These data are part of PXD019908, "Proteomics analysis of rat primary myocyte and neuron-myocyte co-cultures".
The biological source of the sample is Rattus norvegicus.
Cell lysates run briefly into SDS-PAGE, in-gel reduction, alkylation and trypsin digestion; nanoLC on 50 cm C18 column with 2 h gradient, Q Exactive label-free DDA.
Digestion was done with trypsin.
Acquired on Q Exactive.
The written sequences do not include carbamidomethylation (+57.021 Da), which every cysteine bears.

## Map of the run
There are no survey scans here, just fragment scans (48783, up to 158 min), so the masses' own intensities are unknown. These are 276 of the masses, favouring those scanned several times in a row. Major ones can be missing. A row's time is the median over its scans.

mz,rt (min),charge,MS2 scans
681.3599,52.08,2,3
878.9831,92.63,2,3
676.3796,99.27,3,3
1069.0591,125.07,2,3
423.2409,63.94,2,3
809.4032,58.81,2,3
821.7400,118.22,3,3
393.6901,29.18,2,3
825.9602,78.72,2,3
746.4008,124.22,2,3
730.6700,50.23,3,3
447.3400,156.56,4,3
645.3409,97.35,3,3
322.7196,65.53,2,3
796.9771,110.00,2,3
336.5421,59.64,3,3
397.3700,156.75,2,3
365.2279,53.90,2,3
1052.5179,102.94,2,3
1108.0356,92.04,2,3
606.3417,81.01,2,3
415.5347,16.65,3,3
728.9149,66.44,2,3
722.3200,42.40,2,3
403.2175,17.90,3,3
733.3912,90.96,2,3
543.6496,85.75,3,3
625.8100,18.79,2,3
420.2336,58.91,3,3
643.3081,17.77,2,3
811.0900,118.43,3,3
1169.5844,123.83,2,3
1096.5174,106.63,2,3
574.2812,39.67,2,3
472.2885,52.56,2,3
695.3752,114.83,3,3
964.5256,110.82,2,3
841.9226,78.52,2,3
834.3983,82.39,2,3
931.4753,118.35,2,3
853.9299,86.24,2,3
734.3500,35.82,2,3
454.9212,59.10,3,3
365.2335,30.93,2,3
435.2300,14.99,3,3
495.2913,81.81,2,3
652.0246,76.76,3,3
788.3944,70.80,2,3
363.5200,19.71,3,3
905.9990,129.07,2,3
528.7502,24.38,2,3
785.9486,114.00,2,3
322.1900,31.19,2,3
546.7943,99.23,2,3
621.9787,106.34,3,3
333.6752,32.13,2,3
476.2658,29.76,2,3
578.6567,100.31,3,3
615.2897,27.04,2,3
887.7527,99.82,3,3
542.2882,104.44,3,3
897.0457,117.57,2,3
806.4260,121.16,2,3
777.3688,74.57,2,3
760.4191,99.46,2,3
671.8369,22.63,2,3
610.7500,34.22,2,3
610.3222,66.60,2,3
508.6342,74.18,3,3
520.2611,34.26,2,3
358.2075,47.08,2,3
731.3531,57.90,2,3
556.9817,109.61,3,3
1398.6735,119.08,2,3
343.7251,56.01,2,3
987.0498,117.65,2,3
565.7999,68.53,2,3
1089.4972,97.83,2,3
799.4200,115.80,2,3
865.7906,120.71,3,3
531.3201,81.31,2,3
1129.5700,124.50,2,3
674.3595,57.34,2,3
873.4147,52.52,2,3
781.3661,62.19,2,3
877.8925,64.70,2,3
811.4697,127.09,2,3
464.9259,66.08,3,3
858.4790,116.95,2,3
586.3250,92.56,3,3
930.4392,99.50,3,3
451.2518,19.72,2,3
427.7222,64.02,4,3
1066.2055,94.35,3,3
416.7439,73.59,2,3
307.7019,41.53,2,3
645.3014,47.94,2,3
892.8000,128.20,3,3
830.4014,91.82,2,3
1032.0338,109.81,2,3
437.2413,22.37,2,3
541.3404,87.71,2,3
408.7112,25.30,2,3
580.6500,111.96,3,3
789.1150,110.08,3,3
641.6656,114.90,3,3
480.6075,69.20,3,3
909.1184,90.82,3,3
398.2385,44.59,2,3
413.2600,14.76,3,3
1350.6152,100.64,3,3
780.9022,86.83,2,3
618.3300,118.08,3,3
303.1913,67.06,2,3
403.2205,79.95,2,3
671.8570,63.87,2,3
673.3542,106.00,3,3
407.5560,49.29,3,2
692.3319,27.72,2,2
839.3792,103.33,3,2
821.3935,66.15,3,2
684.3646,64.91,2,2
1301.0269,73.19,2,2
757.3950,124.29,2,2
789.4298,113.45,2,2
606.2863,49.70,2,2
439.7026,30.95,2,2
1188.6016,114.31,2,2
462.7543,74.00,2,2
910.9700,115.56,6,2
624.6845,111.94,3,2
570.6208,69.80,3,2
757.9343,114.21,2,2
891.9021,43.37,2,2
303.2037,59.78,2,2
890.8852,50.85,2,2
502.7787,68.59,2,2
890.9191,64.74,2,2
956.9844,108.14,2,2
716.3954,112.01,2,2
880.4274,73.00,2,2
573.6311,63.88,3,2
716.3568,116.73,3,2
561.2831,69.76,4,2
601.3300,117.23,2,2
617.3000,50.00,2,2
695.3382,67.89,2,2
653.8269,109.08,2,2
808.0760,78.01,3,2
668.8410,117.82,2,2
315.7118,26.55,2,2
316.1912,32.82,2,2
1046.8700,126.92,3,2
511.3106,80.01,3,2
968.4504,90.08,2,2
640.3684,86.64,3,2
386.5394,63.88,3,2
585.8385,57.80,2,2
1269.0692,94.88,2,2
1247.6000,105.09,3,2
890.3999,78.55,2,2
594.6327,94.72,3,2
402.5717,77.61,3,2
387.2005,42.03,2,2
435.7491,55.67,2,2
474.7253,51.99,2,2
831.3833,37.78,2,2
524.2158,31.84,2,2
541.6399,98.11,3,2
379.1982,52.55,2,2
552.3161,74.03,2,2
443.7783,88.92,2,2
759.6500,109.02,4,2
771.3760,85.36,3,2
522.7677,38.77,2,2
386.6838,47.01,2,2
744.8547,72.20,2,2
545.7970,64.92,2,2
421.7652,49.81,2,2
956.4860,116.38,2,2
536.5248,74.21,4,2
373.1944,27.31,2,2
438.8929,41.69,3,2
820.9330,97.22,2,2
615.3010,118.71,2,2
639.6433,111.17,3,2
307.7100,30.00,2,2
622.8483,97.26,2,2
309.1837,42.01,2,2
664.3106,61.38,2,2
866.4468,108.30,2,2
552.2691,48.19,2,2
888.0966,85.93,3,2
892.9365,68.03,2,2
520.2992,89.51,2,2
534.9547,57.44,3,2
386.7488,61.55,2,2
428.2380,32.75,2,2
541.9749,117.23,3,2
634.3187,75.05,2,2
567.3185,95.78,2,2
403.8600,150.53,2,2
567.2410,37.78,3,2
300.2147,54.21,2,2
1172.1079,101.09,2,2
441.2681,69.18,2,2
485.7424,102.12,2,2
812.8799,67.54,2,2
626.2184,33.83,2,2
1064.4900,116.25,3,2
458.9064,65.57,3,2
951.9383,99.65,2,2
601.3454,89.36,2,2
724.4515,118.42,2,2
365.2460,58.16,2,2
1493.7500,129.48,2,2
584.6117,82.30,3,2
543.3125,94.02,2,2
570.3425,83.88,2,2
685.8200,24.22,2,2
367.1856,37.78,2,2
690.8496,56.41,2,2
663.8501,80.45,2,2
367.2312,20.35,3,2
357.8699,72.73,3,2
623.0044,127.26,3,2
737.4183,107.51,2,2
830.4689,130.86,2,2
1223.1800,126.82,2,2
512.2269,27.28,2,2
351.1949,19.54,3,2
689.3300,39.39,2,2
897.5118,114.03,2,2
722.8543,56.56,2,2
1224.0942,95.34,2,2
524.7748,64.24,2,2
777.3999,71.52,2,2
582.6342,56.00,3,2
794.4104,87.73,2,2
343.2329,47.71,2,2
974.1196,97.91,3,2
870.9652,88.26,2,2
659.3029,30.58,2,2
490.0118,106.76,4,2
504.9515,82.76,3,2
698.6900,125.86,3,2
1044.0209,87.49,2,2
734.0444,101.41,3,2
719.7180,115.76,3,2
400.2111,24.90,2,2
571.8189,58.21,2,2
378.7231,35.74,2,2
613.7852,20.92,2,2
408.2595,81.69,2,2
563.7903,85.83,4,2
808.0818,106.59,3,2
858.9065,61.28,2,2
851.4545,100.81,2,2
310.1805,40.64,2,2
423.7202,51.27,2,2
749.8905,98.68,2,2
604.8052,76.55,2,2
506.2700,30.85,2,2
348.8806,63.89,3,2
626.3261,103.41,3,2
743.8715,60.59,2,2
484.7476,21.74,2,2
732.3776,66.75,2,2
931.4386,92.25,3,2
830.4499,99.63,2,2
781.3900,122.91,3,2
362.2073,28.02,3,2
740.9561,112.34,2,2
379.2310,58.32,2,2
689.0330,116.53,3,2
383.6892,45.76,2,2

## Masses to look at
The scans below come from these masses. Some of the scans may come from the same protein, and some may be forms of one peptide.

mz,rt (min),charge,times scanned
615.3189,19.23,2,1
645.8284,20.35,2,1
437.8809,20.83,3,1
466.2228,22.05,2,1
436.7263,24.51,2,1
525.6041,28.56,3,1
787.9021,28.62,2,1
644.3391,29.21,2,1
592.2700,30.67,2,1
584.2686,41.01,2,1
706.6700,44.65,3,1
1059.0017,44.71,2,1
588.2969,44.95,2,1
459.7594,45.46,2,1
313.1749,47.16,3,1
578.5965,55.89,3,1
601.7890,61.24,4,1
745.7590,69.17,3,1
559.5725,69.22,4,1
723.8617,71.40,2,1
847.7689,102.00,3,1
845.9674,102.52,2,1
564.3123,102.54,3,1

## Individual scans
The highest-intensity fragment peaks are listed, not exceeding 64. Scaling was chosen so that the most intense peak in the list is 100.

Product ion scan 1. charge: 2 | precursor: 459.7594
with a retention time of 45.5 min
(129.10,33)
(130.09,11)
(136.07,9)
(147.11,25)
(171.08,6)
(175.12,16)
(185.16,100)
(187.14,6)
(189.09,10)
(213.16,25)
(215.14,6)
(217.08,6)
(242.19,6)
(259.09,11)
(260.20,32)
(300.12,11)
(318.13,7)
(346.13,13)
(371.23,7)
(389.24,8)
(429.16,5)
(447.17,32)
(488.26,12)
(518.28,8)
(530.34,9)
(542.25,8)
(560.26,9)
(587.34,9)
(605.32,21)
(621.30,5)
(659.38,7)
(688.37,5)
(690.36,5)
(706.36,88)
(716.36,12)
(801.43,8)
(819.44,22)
Shortlist:
1. VLTSEEIK (prob. 99%)
Protein: Titin (Ttn, A0A8I5ZUN3)
Interpreted peaks: {"y1": 147.11, "y2": 260.20, "y3": 389.24, "y4": 518.28, "y5": 605.32, "y6": 706.36, "y7": 819.44, "b2": 213.16, "y1-H2O": 129.10, "y1-NH3": 130.09, "y2-H2O": 242.19, "y3-H2O": 371.23, "y7-H2O": 801.43, "a2": 185.16, "int. TS-H2O": 171.08, "int. LT-CO": 187.14, "int. TS": 189.09, "int. LT": 215.14, "int. SE": 217.08, "int. EE": 259.09, "int. TSE-H2O": 300.12, "int. TSE": 318.13, "int. TSEE": 447.17}
Probably mixed in: RMSLVEEGAVKR, charge 3, m/z 458.92; its peaks: y1 175.12, b4 488.26, y5 530.34, b5 587.34, y6 659.38

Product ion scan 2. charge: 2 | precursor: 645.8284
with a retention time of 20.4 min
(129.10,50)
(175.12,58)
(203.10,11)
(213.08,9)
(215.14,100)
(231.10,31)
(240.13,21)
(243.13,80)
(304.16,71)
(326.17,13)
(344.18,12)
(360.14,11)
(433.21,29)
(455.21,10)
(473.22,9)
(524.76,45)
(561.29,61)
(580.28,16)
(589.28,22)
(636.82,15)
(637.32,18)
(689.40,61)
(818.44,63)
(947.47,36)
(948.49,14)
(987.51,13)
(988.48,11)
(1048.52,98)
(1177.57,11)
Shortlist:
1. LETEEKKEER (prob. 99%)
Protein: Titin (Ttn, A0A8I5ZUN3)
Interpreted peaks: {"y1": 175.12, "y2": 304.16, "y3": 433.21, "y4": 561.29, "y5": 689.40, "y6": 818.44, "y7": 947.47, "y8": 1048.52, "y8++": 524.76, "y9": 1177.57, "y9++": 589.28, "b2": 243.13, "b3": 344.18, "b4": 473.22, "b8": 987.51, "y9-H2O++": 580.28, "b3-H2O": 326.17, "b4-H2O": 455.21, "a2": 215.14, "precursor-H2O++": 636.82, "precursor-NH3++": 637.32, "int. ET-CO": 203.10, "int. ET-H2O": 213.08, "int. ET": 231.10, "int. ETE": 360.14}

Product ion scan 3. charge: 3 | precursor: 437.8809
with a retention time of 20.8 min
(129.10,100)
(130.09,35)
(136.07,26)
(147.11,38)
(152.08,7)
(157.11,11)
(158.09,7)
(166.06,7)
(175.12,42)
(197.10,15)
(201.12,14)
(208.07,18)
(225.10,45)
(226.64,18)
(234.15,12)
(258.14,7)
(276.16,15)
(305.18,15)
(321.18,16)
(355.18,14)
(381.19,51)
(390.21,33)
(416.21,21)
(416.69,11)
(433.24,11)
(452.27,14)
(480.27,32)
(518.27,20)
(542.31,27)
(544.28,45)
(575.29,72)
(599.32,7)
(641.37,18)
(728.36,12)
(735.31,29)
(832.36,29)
Shortlist:
1. SHRVPCGQNTR (prob. 99%)
Protein: Titin (Ttn, A0A8I5ZUN3)
Interpreted peaks: {"y1": 175.12, "y2": 276.16, "y3": 390.21, "y4": 518.27, "y5": 575.29, "y6": 735.31, "y7": 832.36, "y7++": 416.69, "y9++": 544.28, "b2": 225.10, "b3": 381.19, "b4": 480.27, "y1-H2O": 157.11, "y1-NH3": 158.09, "a2": 197.10, "a4": 452.27}

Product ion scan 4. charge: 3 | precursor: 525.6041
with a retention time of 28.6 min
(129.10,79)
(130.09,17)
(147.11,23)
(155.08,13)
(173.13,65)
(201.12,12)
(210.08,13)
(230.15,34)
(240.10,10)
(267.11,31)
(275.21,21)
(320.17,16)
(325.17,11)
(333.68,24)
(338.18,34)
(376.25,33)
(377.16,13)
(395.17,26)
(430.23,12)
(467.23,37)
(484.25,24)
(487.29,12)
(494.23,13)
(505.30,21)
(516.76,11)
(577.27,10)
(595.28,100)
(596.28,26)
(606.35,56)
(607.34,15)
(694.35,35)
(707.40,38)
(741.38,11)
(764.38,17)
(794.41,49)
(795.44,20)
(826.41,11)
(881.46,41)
Shortlist:
1. SIHEQVSSTTETKK (prob. 99%)
Protein: Titin (Ttn, A0A8I5ZUN3)
Interpreted peaks: {"y1": 147.11, "y2": 275.21, "y3": 376.25, "y4": 505.30, "y5": 606.35, "y6": 707.40, "y7": 794.41, "y8": 881.46, "b2": 201.12, "b3": 338.18, "b4": 467.23, "b5": 595.28, "b6": 694.35, "y1-H2O": 129.10, "y1-NH3": 130.09, "y4-H2O": 487.29, "b3-H2O": 320.17, "b5-H2O": 577.27, "a2": 173.13, "int. TK": 230.15, "int. HE": 267.11, "int. HEQ-H2O": 377.16, "int. HEQ": 395.17}

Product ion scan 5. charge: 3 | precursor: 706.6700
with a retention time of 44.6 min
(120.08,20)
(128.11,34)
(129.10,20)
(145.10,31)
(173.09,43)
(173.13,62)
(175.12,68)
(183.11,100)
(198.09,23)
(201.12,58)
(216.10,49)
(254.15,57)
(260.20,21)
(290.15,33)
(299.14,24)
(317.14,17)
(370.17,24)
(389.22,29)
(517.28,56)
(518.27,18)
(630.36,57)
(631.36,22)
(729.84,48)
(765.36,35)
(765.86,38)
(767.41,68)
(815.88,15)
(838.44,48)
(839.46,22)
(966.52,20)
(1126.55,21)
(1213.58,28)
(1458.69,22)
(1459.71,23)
Shortlist:
1. VTATNTAGSTSCQAHLQVDR isolated at M+1 (prob. 90%)
2. VTATN[+0.9840]TAGSTSCQAHLQVDR (prob. 10%)
Deamidation and a 13C precursor both add about 1 Da.
Protein: Titin (Ttn, A0A8I5ZUN3)
Interpreted peaks (top candidate): {"y1": 175.12, "y2": 290.15, "y3": 389.22, "y4": 517.28, "y5": 630.36, "y6": 767.41, "y7": 838.44, "y8": 966.52, "y9": 1126.55, "y10": 1213.58, "y13": 1458.69, "y13++": 729.84, "y14++": 765.36, "y15++": 815.88, "b2": 201.12, "b2-H2O": 183.11, "b3-H2O": 254.15, "a2": 173.13, "int. TA-CO": 145.10, "int. TA": 173.09, "int. TN-H2O": 198.09, "int. TN": 216.10, "y14++ isotope": 765.86, "y13 isotope": 1459.71}

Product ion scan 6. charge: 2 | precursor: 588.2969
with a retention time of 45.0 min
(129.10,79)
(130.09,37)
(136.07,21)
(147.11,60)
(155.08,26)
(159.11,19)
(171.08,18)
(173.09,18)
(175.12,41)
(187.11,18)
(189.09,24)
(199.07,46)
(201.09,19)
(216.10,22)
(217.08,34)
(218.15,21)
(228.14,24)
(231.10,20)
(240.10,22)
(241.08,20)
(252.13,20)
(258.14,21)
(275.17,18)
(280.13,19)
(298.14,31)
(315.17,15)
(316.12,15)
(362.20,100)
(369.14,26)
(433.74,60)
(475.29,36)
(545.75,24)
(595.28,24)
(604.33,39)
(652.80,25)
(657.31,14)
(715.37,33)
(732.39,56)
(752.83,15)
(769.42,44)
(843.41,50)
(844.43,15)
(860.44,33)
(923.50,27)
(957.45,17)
Shortlist:
1. ESVQQEISQK (prob. 99%)
Protein: Titin (Ttn, A0A8I5ZUN3)
Interpreted peaks: {"y1": 147.11, "y2": 275.17, "y3": 362.20, "y4": 475.29, "y5": 604.33, "y6": 732.39, "y7": 860.44, "b2": 217.08, "y1-H2O": 129.10, "y1-NH3": 130.09, "y2-NH3": 258.14, "y6-NH3": 715.37, "y7-NH3": 843.41, "b2-H2O": 199.07, "b3-H2O": 298.14, "a2": 189.09, "int. SV-CO": 159.11, "int. SV": 187.11, "int. SQ": 216.10, "int. VQ": 228.14, "int. SVQ": 315.17}

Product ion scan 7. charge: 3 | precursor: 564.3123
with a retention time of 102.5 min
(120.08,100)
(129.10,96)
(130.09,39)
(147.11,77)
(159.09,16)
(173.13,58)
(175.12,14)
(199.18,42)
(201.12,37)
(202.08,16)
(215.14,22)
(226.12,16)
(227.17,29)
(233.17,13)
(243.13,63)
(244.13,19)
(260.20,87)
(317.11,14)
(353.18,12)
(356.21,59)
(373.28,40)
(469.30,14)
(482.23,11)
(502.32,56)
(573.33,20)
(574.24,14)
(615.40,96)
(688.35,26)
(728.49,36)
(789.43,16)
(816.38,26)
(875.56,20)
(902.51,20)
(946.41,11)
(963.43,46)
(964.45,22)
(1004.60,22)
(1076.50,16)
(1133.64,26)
Shortlist:
1. LSNDKEEFILEILK (prob. 99%)
Protein: Titin (Ttn, A0A8I5ZUN3)
Interpreted peaks: {"y1": 147.11, "y2": 260.20, "y3": 373.28, "y4": 502.32, "y5": 615.40, "y6": 728.49, "y7": 875.56, "y8": 1004.60, "y9": 1133.64, "y13++": 789.43, "b2": 201.12, "b7": 816.38, "b8": 963.43, "b8++": 482.23, "y1-H2O": 129.10, "y1-NH3": 130.09, "b8-NH3": 946.41, "a2": 173.13, "int. IL-CO": 199.18, "int. SN": 202.08, "int. LE-CO": 215.14, "int. IL": 227.17, "int. LE": 243.13, "int. DK": 244.13, "int. SND": 317.11, "int. ILEI": 469.30, "imm. F": 120.08}

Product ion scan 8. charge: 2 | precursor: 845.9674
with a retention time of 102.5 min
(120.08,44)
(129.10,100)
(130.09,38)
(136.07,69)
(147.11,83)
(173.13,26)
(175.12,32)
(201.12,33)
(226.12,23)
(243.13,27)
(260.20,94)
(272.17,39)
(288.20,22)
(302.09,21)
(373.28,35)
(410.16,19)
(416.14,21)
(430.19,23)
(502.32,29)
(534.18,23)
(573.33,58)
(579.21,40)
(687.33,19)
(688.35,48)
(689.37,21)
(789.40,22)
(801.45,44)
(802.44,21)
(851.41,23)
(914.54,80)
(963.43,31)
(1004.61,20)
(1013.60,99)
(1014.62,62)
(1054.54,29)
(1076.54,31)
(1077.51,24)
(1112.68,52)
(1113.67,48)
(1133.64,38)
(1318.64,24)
Same neutral mass as scan 7, in a different charge state and at about the same time. The peaks in common include scan 7's b2, b8, y1, y2, y3, y4, y8 and y9.
Shortlist:
1. LSNDKEEFILEILK (prob. 99%)
Protein: Titin (Ttn, A0A8I5ZUN3)
Interpreted peaks: {"y1": 147.11, "y2": 260.20, "y3": 373.28, "y4": 502.32, "y8": 1004.61, "y9": 1133.64, "b2": 201.12, "b4": 430.19, "b6": 687.33, "b8": 963.43, "b9": 1076.54, "b11": 1318.64, "y1-H2O": 129.10, "y1-NH3": 130.09, "a2": 173.13, "imm. F": 120.08}

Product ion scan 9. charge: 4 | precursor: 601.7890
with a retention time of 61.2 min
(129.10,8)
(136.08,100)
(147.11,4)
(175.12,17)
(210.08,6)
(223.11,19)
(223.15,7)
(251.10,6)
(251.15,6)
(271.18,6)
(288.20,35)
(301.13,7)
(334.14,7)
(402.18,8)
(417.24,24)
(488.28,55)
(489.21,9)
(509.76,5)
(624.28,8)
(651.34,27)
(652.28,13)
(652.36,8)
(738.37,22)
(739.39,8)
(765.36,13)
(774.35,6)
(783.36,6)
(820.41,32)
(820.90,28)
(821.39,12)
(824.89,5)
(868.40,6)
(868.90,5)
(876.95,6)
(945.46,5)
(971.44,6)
Shortlist:
1. YSTYHIPTREETSTSYAELR (prob. 99%)
Protein: Titin (Ttn, A0A8I5ZUN3)
Interpreted peaks: {"y1": 175.12, "y2": 288.20, "y3": 417.24, "y4": 488.28, "y5": 651.34, "y6": 738.37, "y14++": 820.41, "y15++": 876.95, "y16++": 945.46, "b2": 251.10, "b5": 652.28, "b6": 765.36, "b13++": 783.36, "y2-NH3": 271.18, "b3-H2O": 334.14, "b13-H2O++": 774.35, "b14-H2O++": 824.89, "b15-H2O++": 868.40, "b15-NH3++": 868.90, "a2": 223.11, "int. HI-CO": 223.15, "int. HI": 251.15, "int. YH": 301.13, "imm. Y": 136.08}

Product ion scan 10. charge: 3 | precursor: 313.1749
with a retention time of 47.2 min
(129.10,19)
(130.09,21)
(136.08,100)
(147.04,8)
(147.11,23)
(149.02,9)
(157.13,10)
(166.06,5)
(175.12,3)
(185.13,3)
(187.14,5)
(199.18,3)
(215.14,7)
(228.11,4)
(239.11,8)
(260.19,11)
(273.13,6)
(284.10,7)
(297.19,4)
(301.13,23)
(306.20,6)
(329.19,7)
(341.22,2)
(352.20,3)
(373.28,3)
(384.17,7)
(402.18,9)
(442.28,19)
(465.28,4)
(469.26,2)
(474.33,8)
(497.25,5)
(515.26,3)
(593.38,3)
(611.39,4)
Shortlist:
1. YYHTLIK (prob. 99%)
Protein: Titin (Ttn, A0A8I5ZUN3)
Interpreted peaks: {"y1": 147.11, "y2": 260.19, "y3": 373.28, "y3++": 187.14, "y4": 474.33, "y5": 611.39, "y5++": 306.20, "y1-H2O": 129.10, "y1-NH3": 130.09, "y5-H2O": 593.38, "y5-H2O++": 297.19, "precursor++": 469.26, "int. TL": 215.14, "int. HT": 239.11, "int. YH-CO": 273.13, "int. YH": 301.13, "int. HTL": 352.20, "int. YHT-H2O": 384.17, "int. YHT": 402.18, "int. HTLI": 465.28, "int. YHTL": 515.26, "imm. Y": 136.08}

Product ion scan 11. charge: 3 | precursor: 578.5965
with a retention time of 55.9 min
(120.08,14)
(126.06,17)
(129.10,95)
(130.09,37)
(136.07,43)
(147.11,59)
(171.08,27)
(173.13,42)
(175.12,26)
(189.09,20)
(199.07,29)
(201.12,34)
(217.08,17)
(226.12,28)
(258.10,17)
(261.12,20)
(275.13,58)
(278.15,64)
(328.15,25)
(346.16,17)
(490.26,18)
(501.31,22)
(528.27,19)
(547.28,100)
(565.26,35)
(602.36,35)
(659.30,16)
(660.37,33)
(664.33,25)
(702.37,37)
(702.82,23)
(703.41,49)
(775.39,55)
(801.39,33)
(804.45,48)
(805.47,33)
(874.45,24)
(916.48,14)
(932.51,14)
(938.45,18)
Shortlist:
1. ESLSSYEHHVSAEMK (prob. 99%)
Protein: Titin (Ttn, A0A8I5ZUN3)
Interpreted peaks: {"y1": 147.11, "y2": 278.15, "y5": 565.26, "y6": 664.33, "y7": 801.39, "y8": 938.45, "y11++": 659.30, "y12++": 702.82, "b2": 217.08, "y1-H2O": 129.10, "y1-NH3": 130.09, "y2-NH3": 261.12, "b2-H2O": 199.07, "a2": 189.09, "imm. Y": 136.07}

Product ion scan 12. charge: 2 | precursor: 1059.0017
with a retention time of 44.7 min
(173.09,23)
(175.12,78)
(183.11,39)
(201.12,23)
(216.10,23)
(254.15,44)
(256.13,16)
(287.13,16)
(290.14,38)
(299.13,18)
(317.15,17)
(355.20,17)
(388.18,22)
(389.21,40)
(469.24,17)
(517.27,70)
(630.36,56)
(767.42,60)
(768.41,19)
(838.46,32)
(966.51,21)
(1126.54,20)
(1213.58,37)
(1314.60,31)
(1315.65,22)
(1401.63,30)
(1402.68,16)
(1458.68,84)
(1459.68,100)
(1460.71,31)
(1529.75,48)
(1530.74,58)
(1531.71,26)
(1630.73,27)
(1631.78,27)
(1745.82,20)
Shortlist:
1. VTATNTAGSTSCQAHLQVDR (prob. 99%)
Protein: Titin (Ttn, A0A8I5ZUN3)
Interpreted peaks: {"y1": 175.12, "y2": 290.14, "y3": 389.21, "y4": 517.27, "y5": 630.36, "y6": 767.42, "y7": 838.46, "y8": 966.51, "y9": 1126.54, "y10": 1213.58, "y11": 1314.60, "y12": 1401.63, "y13": 1458.68, "y15": 1630.73, "b2": 201.12, "b2-H2O": 183.11, "b3-H2O": 254.15, "b4-H2O": 355.20, "b5-H2O": 469.24, "int. TA": 173.09, "int. TN": 216.10, "int. ATN": 287.13, "int. TNT-H2O": 299.13, "int. TNT": 317.15, "int. TATN": 388.18, "y13 isotope": 1459.68}

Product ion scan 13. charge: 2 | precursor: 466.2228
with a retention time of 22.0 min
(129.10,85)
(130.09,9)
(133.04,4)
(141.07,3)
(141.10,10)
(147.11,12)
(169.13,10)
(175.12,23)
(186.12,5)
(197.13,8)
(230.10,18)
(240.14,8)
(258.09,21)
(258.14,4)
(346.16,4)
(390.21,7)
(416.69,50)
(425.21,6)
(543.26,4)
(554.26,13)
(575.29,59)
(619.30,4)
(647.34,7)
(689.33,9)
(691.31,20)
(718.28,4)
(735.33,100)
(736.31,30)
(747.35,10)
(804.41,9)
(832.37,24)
Compared with scan 3, this peptide measures about 380.19 Da lighter. Recurring here: scan 3's y1, y3, y5, y6, y7 and y7++.
Shortlist:
1. VPCGQNTR (prob. 99%)
Protein: Titin (Ttn, A0A8I5ZUN3)
Interpreted peaks: {"y1": 175.12, "y3": 390.21, "y5": 575.29, "y6": 735.33, "y7": 832.37, "y7++": 416.69, "b2": 197.13, "y6-NH3": 718.28, "a2": 169.13, "int. PC-CO": 230.10, "int. PC": 258.09, "imm. C(cam)": 133.04}

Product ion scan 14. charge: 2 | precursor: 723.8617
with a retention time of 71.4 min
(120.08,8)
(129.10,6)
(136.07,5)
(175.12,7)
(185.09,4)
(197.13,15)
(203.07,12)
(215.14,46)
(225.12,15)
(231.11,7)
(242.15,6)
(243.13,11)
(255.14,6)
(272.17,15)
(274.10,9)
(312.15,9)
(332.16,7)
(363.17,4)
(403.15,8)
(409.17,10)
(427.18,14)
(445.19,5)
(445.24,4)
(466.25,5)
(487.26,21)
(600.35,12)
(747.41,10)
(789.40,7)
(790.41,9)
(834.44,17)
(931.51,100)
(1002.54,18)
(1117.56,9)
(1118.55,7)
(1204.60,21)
Shortlist:
1. ELSDAPSFISQPR (prob. 99%)
Protein: Titin (Ttn, A0A8I5ZUN3)
Interpreted peaks: {"y1": 175.12, "y2": 272.17, "y4": 487.26, "y5": 600.35, "y6": 747.41, "y7": 834.44, "y8++": 466.25, "y9": 1002.54, "y10": 1117.56, "y11": 1204.60, "b2": 243.13, "b4": 445.19, "y2-NH3": 255.14, "b2-H2O": 225.12, "b3-H2O": 312.15, "b4-H2O": 427.18, "a2": 215.14, "int. PS": 185.09, "int. SD": 203.07, "int. SDA": 274.10, "int. PSF": 332.16, "int. PSFI": 445.24, "imm. F": 120.08}

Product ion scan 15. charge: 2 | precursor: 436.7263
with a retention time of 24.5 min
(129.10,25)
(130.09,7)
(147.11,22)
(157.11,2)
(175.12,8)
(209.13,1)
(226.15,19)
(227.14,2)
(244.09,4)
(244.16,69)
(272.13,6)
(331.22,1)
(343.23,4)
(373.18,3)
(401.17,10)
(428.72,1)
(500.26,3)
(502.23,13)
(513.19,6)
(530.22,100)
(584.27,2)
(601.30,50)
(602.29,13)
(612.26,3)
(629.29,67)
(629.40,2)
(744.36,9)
Shortlist:
1. RDEEVPK (prob. 99%)
Protein: Titin (Ttn, A0A8I5ZUN3)
Interpreted peaks: {"y1": 147.11, "y2": 244.16, "y3": 343.23, "b2": 272.13, "b3": 401.17, "b4": 530.22, "b5": 629.29, "y1-H2O": 129.10, "y1-NH3": 130.09, "y2-H2O": 226.15, "y2-NH3": 227.14, "b4-NH3": 513.19, "b5-NH3": 612.26, "a3": 373.18}

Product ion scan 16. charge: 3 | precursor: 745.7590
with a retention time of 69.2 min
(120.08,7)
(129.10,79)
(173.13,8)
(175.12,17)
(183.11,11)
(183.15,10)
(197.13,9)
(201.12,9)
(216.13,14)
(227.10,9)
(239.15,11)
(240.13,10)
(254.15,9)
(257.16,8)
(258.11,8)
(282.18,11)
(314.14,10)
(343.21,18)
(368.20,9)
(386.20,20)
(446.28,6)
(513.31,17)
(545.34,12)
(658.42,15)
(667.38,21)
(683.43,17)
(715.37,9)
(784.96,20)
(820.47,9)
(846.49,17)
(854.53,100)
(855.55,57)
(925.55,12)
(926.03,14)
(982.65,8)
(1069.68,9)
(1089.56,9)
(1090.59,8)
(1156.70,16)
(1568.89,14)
Shortlist:
1. KQEPIAPESVSSKPVIVTGLR (prob. 99%)
Protein: Titin (Ttn, A0A8I5ZUN3)
Interpreted peaks: {"y1": 175.12, "y4": 446.28, "y5": 545.34, "y6": 658.42, "y8": 854.53, "y9": 982.65, "y10": 1069.68, "y11": 1156.70, "y15": 1568.89, "y15++": 784.96, "y16++": 820.47, "y18++": 925.55, "b2": 257.16, "b3": 386.20, "b6": 667.38, "b2-H2O": 239.15, "b2-NH3": 240.13, "b2-H2O++": 120.08, "b3-H2O": 368.20, "int. VT-CO": 173.13, "int. VT-H2O": 183.11, "int. PV": 197.13, "int. VT": 201.12, "int. SK": 216.13, "int. EP": 227.10, "int. QE": 258.11, "int. PIA": 282.18, "int. PES": 314.14}

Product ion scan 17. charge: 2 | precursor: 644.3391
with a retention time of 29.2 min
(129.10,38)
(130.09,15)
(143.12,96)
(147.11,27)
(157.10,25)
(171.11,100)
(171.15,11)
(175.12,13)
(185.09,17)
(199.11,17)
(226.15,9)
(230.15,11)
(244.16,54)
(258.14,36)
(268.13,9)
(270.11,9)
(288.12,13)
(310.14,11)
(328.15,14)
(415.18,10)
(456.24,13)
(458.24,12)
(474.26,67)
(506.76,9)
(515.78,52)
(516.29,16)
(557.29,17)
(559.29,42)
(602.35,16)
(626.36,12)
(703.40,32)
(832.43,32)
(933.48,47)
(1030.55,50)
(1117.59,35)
Shortlist:
1. AVSPTETKPTEK (prob. 99%)
Protein: Titin (Ttn, A0A8I5ZUN3)
Interpreted peaks: {"y1": 147.11, "y4": 474.26, "y5": 602.35, "y6": 703.40, "y7": 832.43, "y8": 933.48, "y9": 1030.55, "y9++": 515.78, "y10": 1117.59, "y10++": 559.29, "b2": 171.11, "b3": 258.14, "b5": 456.24, "b10++": 506.76, "y1-H2O": 129.10, "y1-NH3": 130.09, "y8-H2O++": 458.24, "a2": 143.12, "a3": 230.15, "int. SP-CO": 157.10, "int. SP": 185.09, "int. PT": 199.11, "int. KP": 226.15, "int. SPTE": 415.18}

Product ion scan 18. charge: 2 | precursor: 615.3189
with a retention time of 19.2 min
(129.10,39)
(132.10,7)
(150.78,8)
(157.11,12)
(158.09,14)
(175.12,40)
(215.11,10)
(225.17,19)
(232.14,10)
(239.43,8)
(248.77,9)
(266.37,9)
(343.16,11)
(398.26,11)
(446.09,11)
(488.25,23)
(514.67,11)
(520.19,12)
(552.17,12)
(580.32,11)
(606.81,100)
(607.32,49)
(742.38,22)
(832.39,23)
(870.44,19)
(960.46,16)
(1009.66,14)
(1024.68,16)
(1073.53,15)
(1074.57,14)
Shortlist:
1. RIQSQEQQGR (prob. 99%)
Protein: Titin (Ttn, A0A8I5ZUN3)
Interpreted peaks: {"y1": 175.12, "y2": 232.14, "y4": 488.25, "y7": 832.39, "y8": 960.46, "y9": 1073.53, "b3": 398.26, "b6": 742.38, "b7": 870.44, "y1-H2O": 157.11, "y1-NH3": 158.09, "y2-NH3": 215.11, "precursor-NH3++": 606.81}

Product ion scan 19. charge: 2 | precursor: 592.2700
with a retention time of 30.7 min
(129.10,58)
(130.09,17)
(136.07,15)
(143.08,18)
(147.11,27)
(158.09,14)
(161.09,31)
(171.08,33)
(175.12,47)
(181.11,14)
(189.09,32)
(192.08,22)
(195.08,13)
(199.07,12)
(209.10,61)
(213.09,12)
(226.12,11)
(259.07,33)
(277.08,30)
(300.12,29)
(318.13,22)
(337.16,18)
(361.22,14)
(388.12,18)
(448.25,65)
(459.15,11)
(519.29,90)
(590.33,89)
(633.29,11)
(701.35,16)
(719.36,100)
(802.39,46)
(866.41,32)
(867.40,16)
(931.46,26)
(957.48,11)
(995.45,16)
Shortlist:
1. TSEM[+15.9949]EAASSVR (prob. 99%)
Protein: Titin (Ttn, A0A8I5ZUN3)
Interpreted peaks: {"y1": 175.12, "y3": 361.22, "y4": 448.25, "y5": 519.29, "y6": 590.33, "y7": 719.36, "y8": 866.41, "y9": 995.45, "b2": 189.09, "b3": 318.13, "y1-NH3": 158.09, "y7-H2O": 701.35, "b2-H2O": 171.08, "b3-H2O": 300.12, "a2": 161.09, "int. AA": 143.08, "int. EM[+15.9949]-H2O": 259.07, "int. EM[+15.9949]": 277.08}

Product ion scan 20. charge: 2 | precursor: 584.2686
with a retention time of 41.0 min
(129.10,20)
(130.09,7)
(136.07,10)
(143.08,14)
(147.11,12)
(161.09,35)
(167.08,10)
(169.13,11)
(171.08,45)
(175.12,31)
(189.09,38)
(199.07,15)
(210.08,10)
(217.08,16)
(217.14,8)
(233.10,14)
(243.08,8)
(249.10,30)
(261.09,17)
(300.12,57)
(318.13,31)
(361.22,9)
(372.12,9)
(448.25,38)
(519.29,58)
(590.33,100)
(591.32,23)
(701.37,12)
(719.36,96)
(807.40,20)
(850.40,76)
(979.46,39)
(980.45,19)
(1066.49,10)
Against scan 19, this peptide measures about 16.00 Da lighter. Shared peaks include that scan's b2, b3, y1, y3, y4, y5, y6 and y7. Shifted by that mass: that scan's y8 to 850.40, y9 to 979.46.
Shortlist:
1. TSEMEAASSVR (prob. 99%)
Protein: Titin (Ttn, A0A8I5ZUN3)
Interpreted peaks: {"y1": 175.12, "y3": 361.22, "y4": 448.25, "y5": 519.29, "y6": 590.33, "y7": 719.36, "y8": 850.40, "y9": 979.46, "y10": 1066.49, "b2": 189.09, "b3": 318.13, "y7-H2O": 701.37, "b2-H2O": 171.08, "b3-H2O": 300.12, "a2": 161.09, "int. AA": 143.08, "int. SE-H2O": 199.07, "int. SE": 217.08, "int. EM-CO": 233.10, "int. EM-H2O": 243.08, "int. EM": 261.09}

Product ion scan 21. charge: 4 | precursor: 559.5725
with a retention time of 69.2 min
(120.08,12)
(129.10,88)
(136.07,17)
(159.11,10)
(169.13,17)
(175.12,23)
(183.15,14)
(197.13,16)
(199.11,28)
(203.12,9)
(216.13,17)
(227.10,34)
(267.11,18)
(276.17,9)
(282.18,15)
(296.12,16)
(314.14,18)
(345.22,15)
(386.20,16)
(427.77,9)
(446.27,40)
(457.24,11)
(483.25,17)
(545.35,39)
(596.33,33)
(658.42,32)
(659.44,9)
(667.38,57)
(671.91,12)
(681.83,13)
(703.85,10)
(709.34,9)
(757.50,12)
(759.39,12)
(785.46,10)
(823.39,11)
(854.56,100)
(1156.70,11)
Same neutral mass as scan 16, at another charge and at about the same time. Recurring here: scan 16's b3, b6, y1, y4, y5, y6 and y11.
Shortlist:
1. KQEPIAPESVSSKPVIVTGLR (prob. 99%)
Protein: Titin (Ttn, A0A8I5ZUN3)
Interpreted peaks: {"y1": 175.12, "y3": 345.22, "y4": 446.27, "y5": 545.35, "y6": 658.42, "y7": 757.50, "y8": 854.56, "y8++": 427.77, "y11": 1156.70, "y13++": 671.91, "b3": 386.20, "b4": 483.25, "b5": 596.33, "b6": 667.38, "int. PV-CO": 169.13, "int. PV": 197.13, "int. EP-CO": 199.11, "int. SK": 216.13, "int. EP": 227.10, "int. PIA": 282.18, "int. PES-H2O": 296.12, "int. PES": 314.14}

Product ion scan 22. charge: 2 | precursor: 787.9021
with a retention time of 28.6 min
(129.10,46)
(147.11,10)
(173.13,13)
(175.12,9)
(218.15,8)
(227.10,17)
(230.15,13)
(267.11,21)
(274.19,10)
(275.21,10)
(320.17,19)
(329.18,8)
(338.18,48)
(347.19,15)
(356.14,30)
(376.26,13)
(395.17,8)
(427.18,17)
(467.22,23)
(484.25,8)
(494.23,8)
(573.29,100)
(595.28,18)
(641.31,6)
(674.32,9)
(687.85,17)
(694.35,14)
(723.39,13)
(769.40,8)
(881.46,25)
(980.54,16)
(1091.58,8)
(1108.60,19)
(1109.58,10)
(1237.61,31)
Same neutral mass as scan 4, at another charge and at about the same time. The peaks in common include that scan's b3, b4, b5, b6, y1, y2, y3 and y8.
Shortlist:
1. SIHEQVSSTTETKK (prob. 99%)
Protein: Titin (Ttn, A0A8I5ZUN3)
Interpreted peaks: {"y1": 147.11, "y2": 275.21, "y3": 376.26, "y8": 881.46, "y9": 980.54, "y10": 1108.60, "y11": 1237.61, "y12++": 687.85, "b3": 338.18, "b4": 467.22, "b5": 595.28, "b6": 694.35, "y1-H2O": 129.10, "y10-NH3": 1091.58, "b3-H2O": 320.17, "a2": 173.13, "int. TK": 230.15, "int. HE": 267.11, "int. HEQ": 395.17}

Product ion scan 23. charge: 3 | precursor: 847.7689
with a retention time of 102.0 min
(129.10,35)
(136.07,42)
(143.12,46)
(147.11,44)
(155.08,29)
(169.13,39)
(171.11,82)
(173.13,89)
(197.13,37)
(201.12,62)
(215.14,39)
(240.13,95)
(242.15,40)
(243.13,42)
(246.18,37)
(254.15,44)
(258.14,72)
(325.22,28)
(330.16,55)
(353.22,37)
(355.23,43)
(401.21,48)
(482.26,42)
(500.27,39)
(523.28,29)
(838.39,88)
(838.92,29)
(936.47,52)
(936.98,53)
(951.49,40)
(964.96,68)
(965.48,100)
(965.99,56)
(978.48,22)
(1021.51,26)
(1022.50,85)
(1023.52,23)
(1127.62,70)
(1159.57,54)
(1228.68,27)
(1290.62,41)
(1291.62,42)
Shortlist:
1. VASIEIGPVSGQIMHAIGEEGGYVK (prob. 99%)
Protein: Titin (Ttn, A0A8I5ZUN3)
Interpreted peaks: {"y1": 147.11, "y2": 246.18, "y5": 523.28, "y8": 838.39, "y10": 1022.50, "y11": 1159.57, "y12": 1290.62, "y18++": 936.47, "y19++": 964.96, "y20++": 1021.51, "b2": 171.11, "b3": 258.14, "b5": 500.27, "y1-H2O": 129.10, "b3-H2O": 240.13, "b4-H2O": 353.22, "b5-H2O": 482.26, "b19-NH3++": 936.98, "a2": 143.12, "int. GP": 155.08, "int. PV-CO": 169.13, "int. SI-CO": 173.13, "int. PV": 197.13, "int. SI": 201.12, "int. IE-CO": 215.14, "int. QI": 242.15, "int. IE": 243.13, "int. GPV": 254.15, "int. SIE": 330.16, "imm. Y": 136.07, "y12 isotope": 1291.62}

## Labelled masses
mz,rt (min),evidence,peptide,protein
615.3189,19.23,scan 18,RIQSQEQQGR,Ttn
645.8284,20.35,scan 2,LETEEKKEER,Ttn
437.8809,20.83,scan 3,SHRVPCGQNTR,Ttn
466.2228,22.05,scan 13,VPCGQNTR,Ttn
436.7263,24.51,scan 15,RDEEVPK,Ttn
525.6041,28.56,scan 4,SIHEQVSSTTETKK,Ttn
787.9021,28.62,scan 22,SIHEQVSSTTETKK,Ttn
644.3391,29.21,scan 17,AVSPTETKPTEK,Ttn
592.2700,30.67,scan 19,TSEM[+15.9949]EAASSVR,Ttn
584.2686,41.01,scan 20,TSEMEAASSVR,Ttn
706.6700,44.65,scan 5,VTATNTAGSTSCQAHLQVDR isolated at M+1,Ttn
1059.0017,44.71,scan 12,VTATNTAGSTSCQAHLQVDR,Ttn
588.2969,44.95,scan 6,ESVQQEISQK,Ttn
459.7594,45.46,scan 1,VLTSEEIK,Ttn
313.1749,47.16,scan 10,YYHTLIK,Ttn
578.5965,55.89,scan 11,ESLSSYEHHVSAEMK,Ttn
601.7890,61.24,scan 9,YSTYHIPTREETSTSYAELR,Ttn
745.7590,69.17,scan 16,KQEPIAPESVSSKPVIVTGLR,Ttn
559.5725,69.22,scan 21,KQEPIAPESVSSKPVIVTGLR,Ttn
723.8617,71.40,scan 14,ELSDAPSFISQPR,Ttn
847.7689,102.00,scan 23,VASIEIGPVSGQIMHAIGEEGGYVK,Ttn
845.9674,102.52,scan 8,LSNDKEEFILEILK,Ttn
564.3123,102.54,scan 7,LSNDKEEFILEILK,Ttn

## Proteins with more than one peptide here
- Scans 1, 2, 3, 4, 5, 6, 7, 8, 9, 10, 11, 12, 13, 14, 15, 16, 17, 18, 19, 20, 21, 22 and 23: 18 peptides of Titin (Ttn, A0A8I5ZUN3). These scans cover residues 31850-31856, 31887-31911, 32192-32211, 32281-32290, 32485-32504, 32707-32717, 32801-32807, 32827-32837, 32848-32862, 33022-33033, 33138-33151, 33216-33236, 33277-33290, 33343-33360, 33506-33518 and 33744-33753 of its 33800 residues.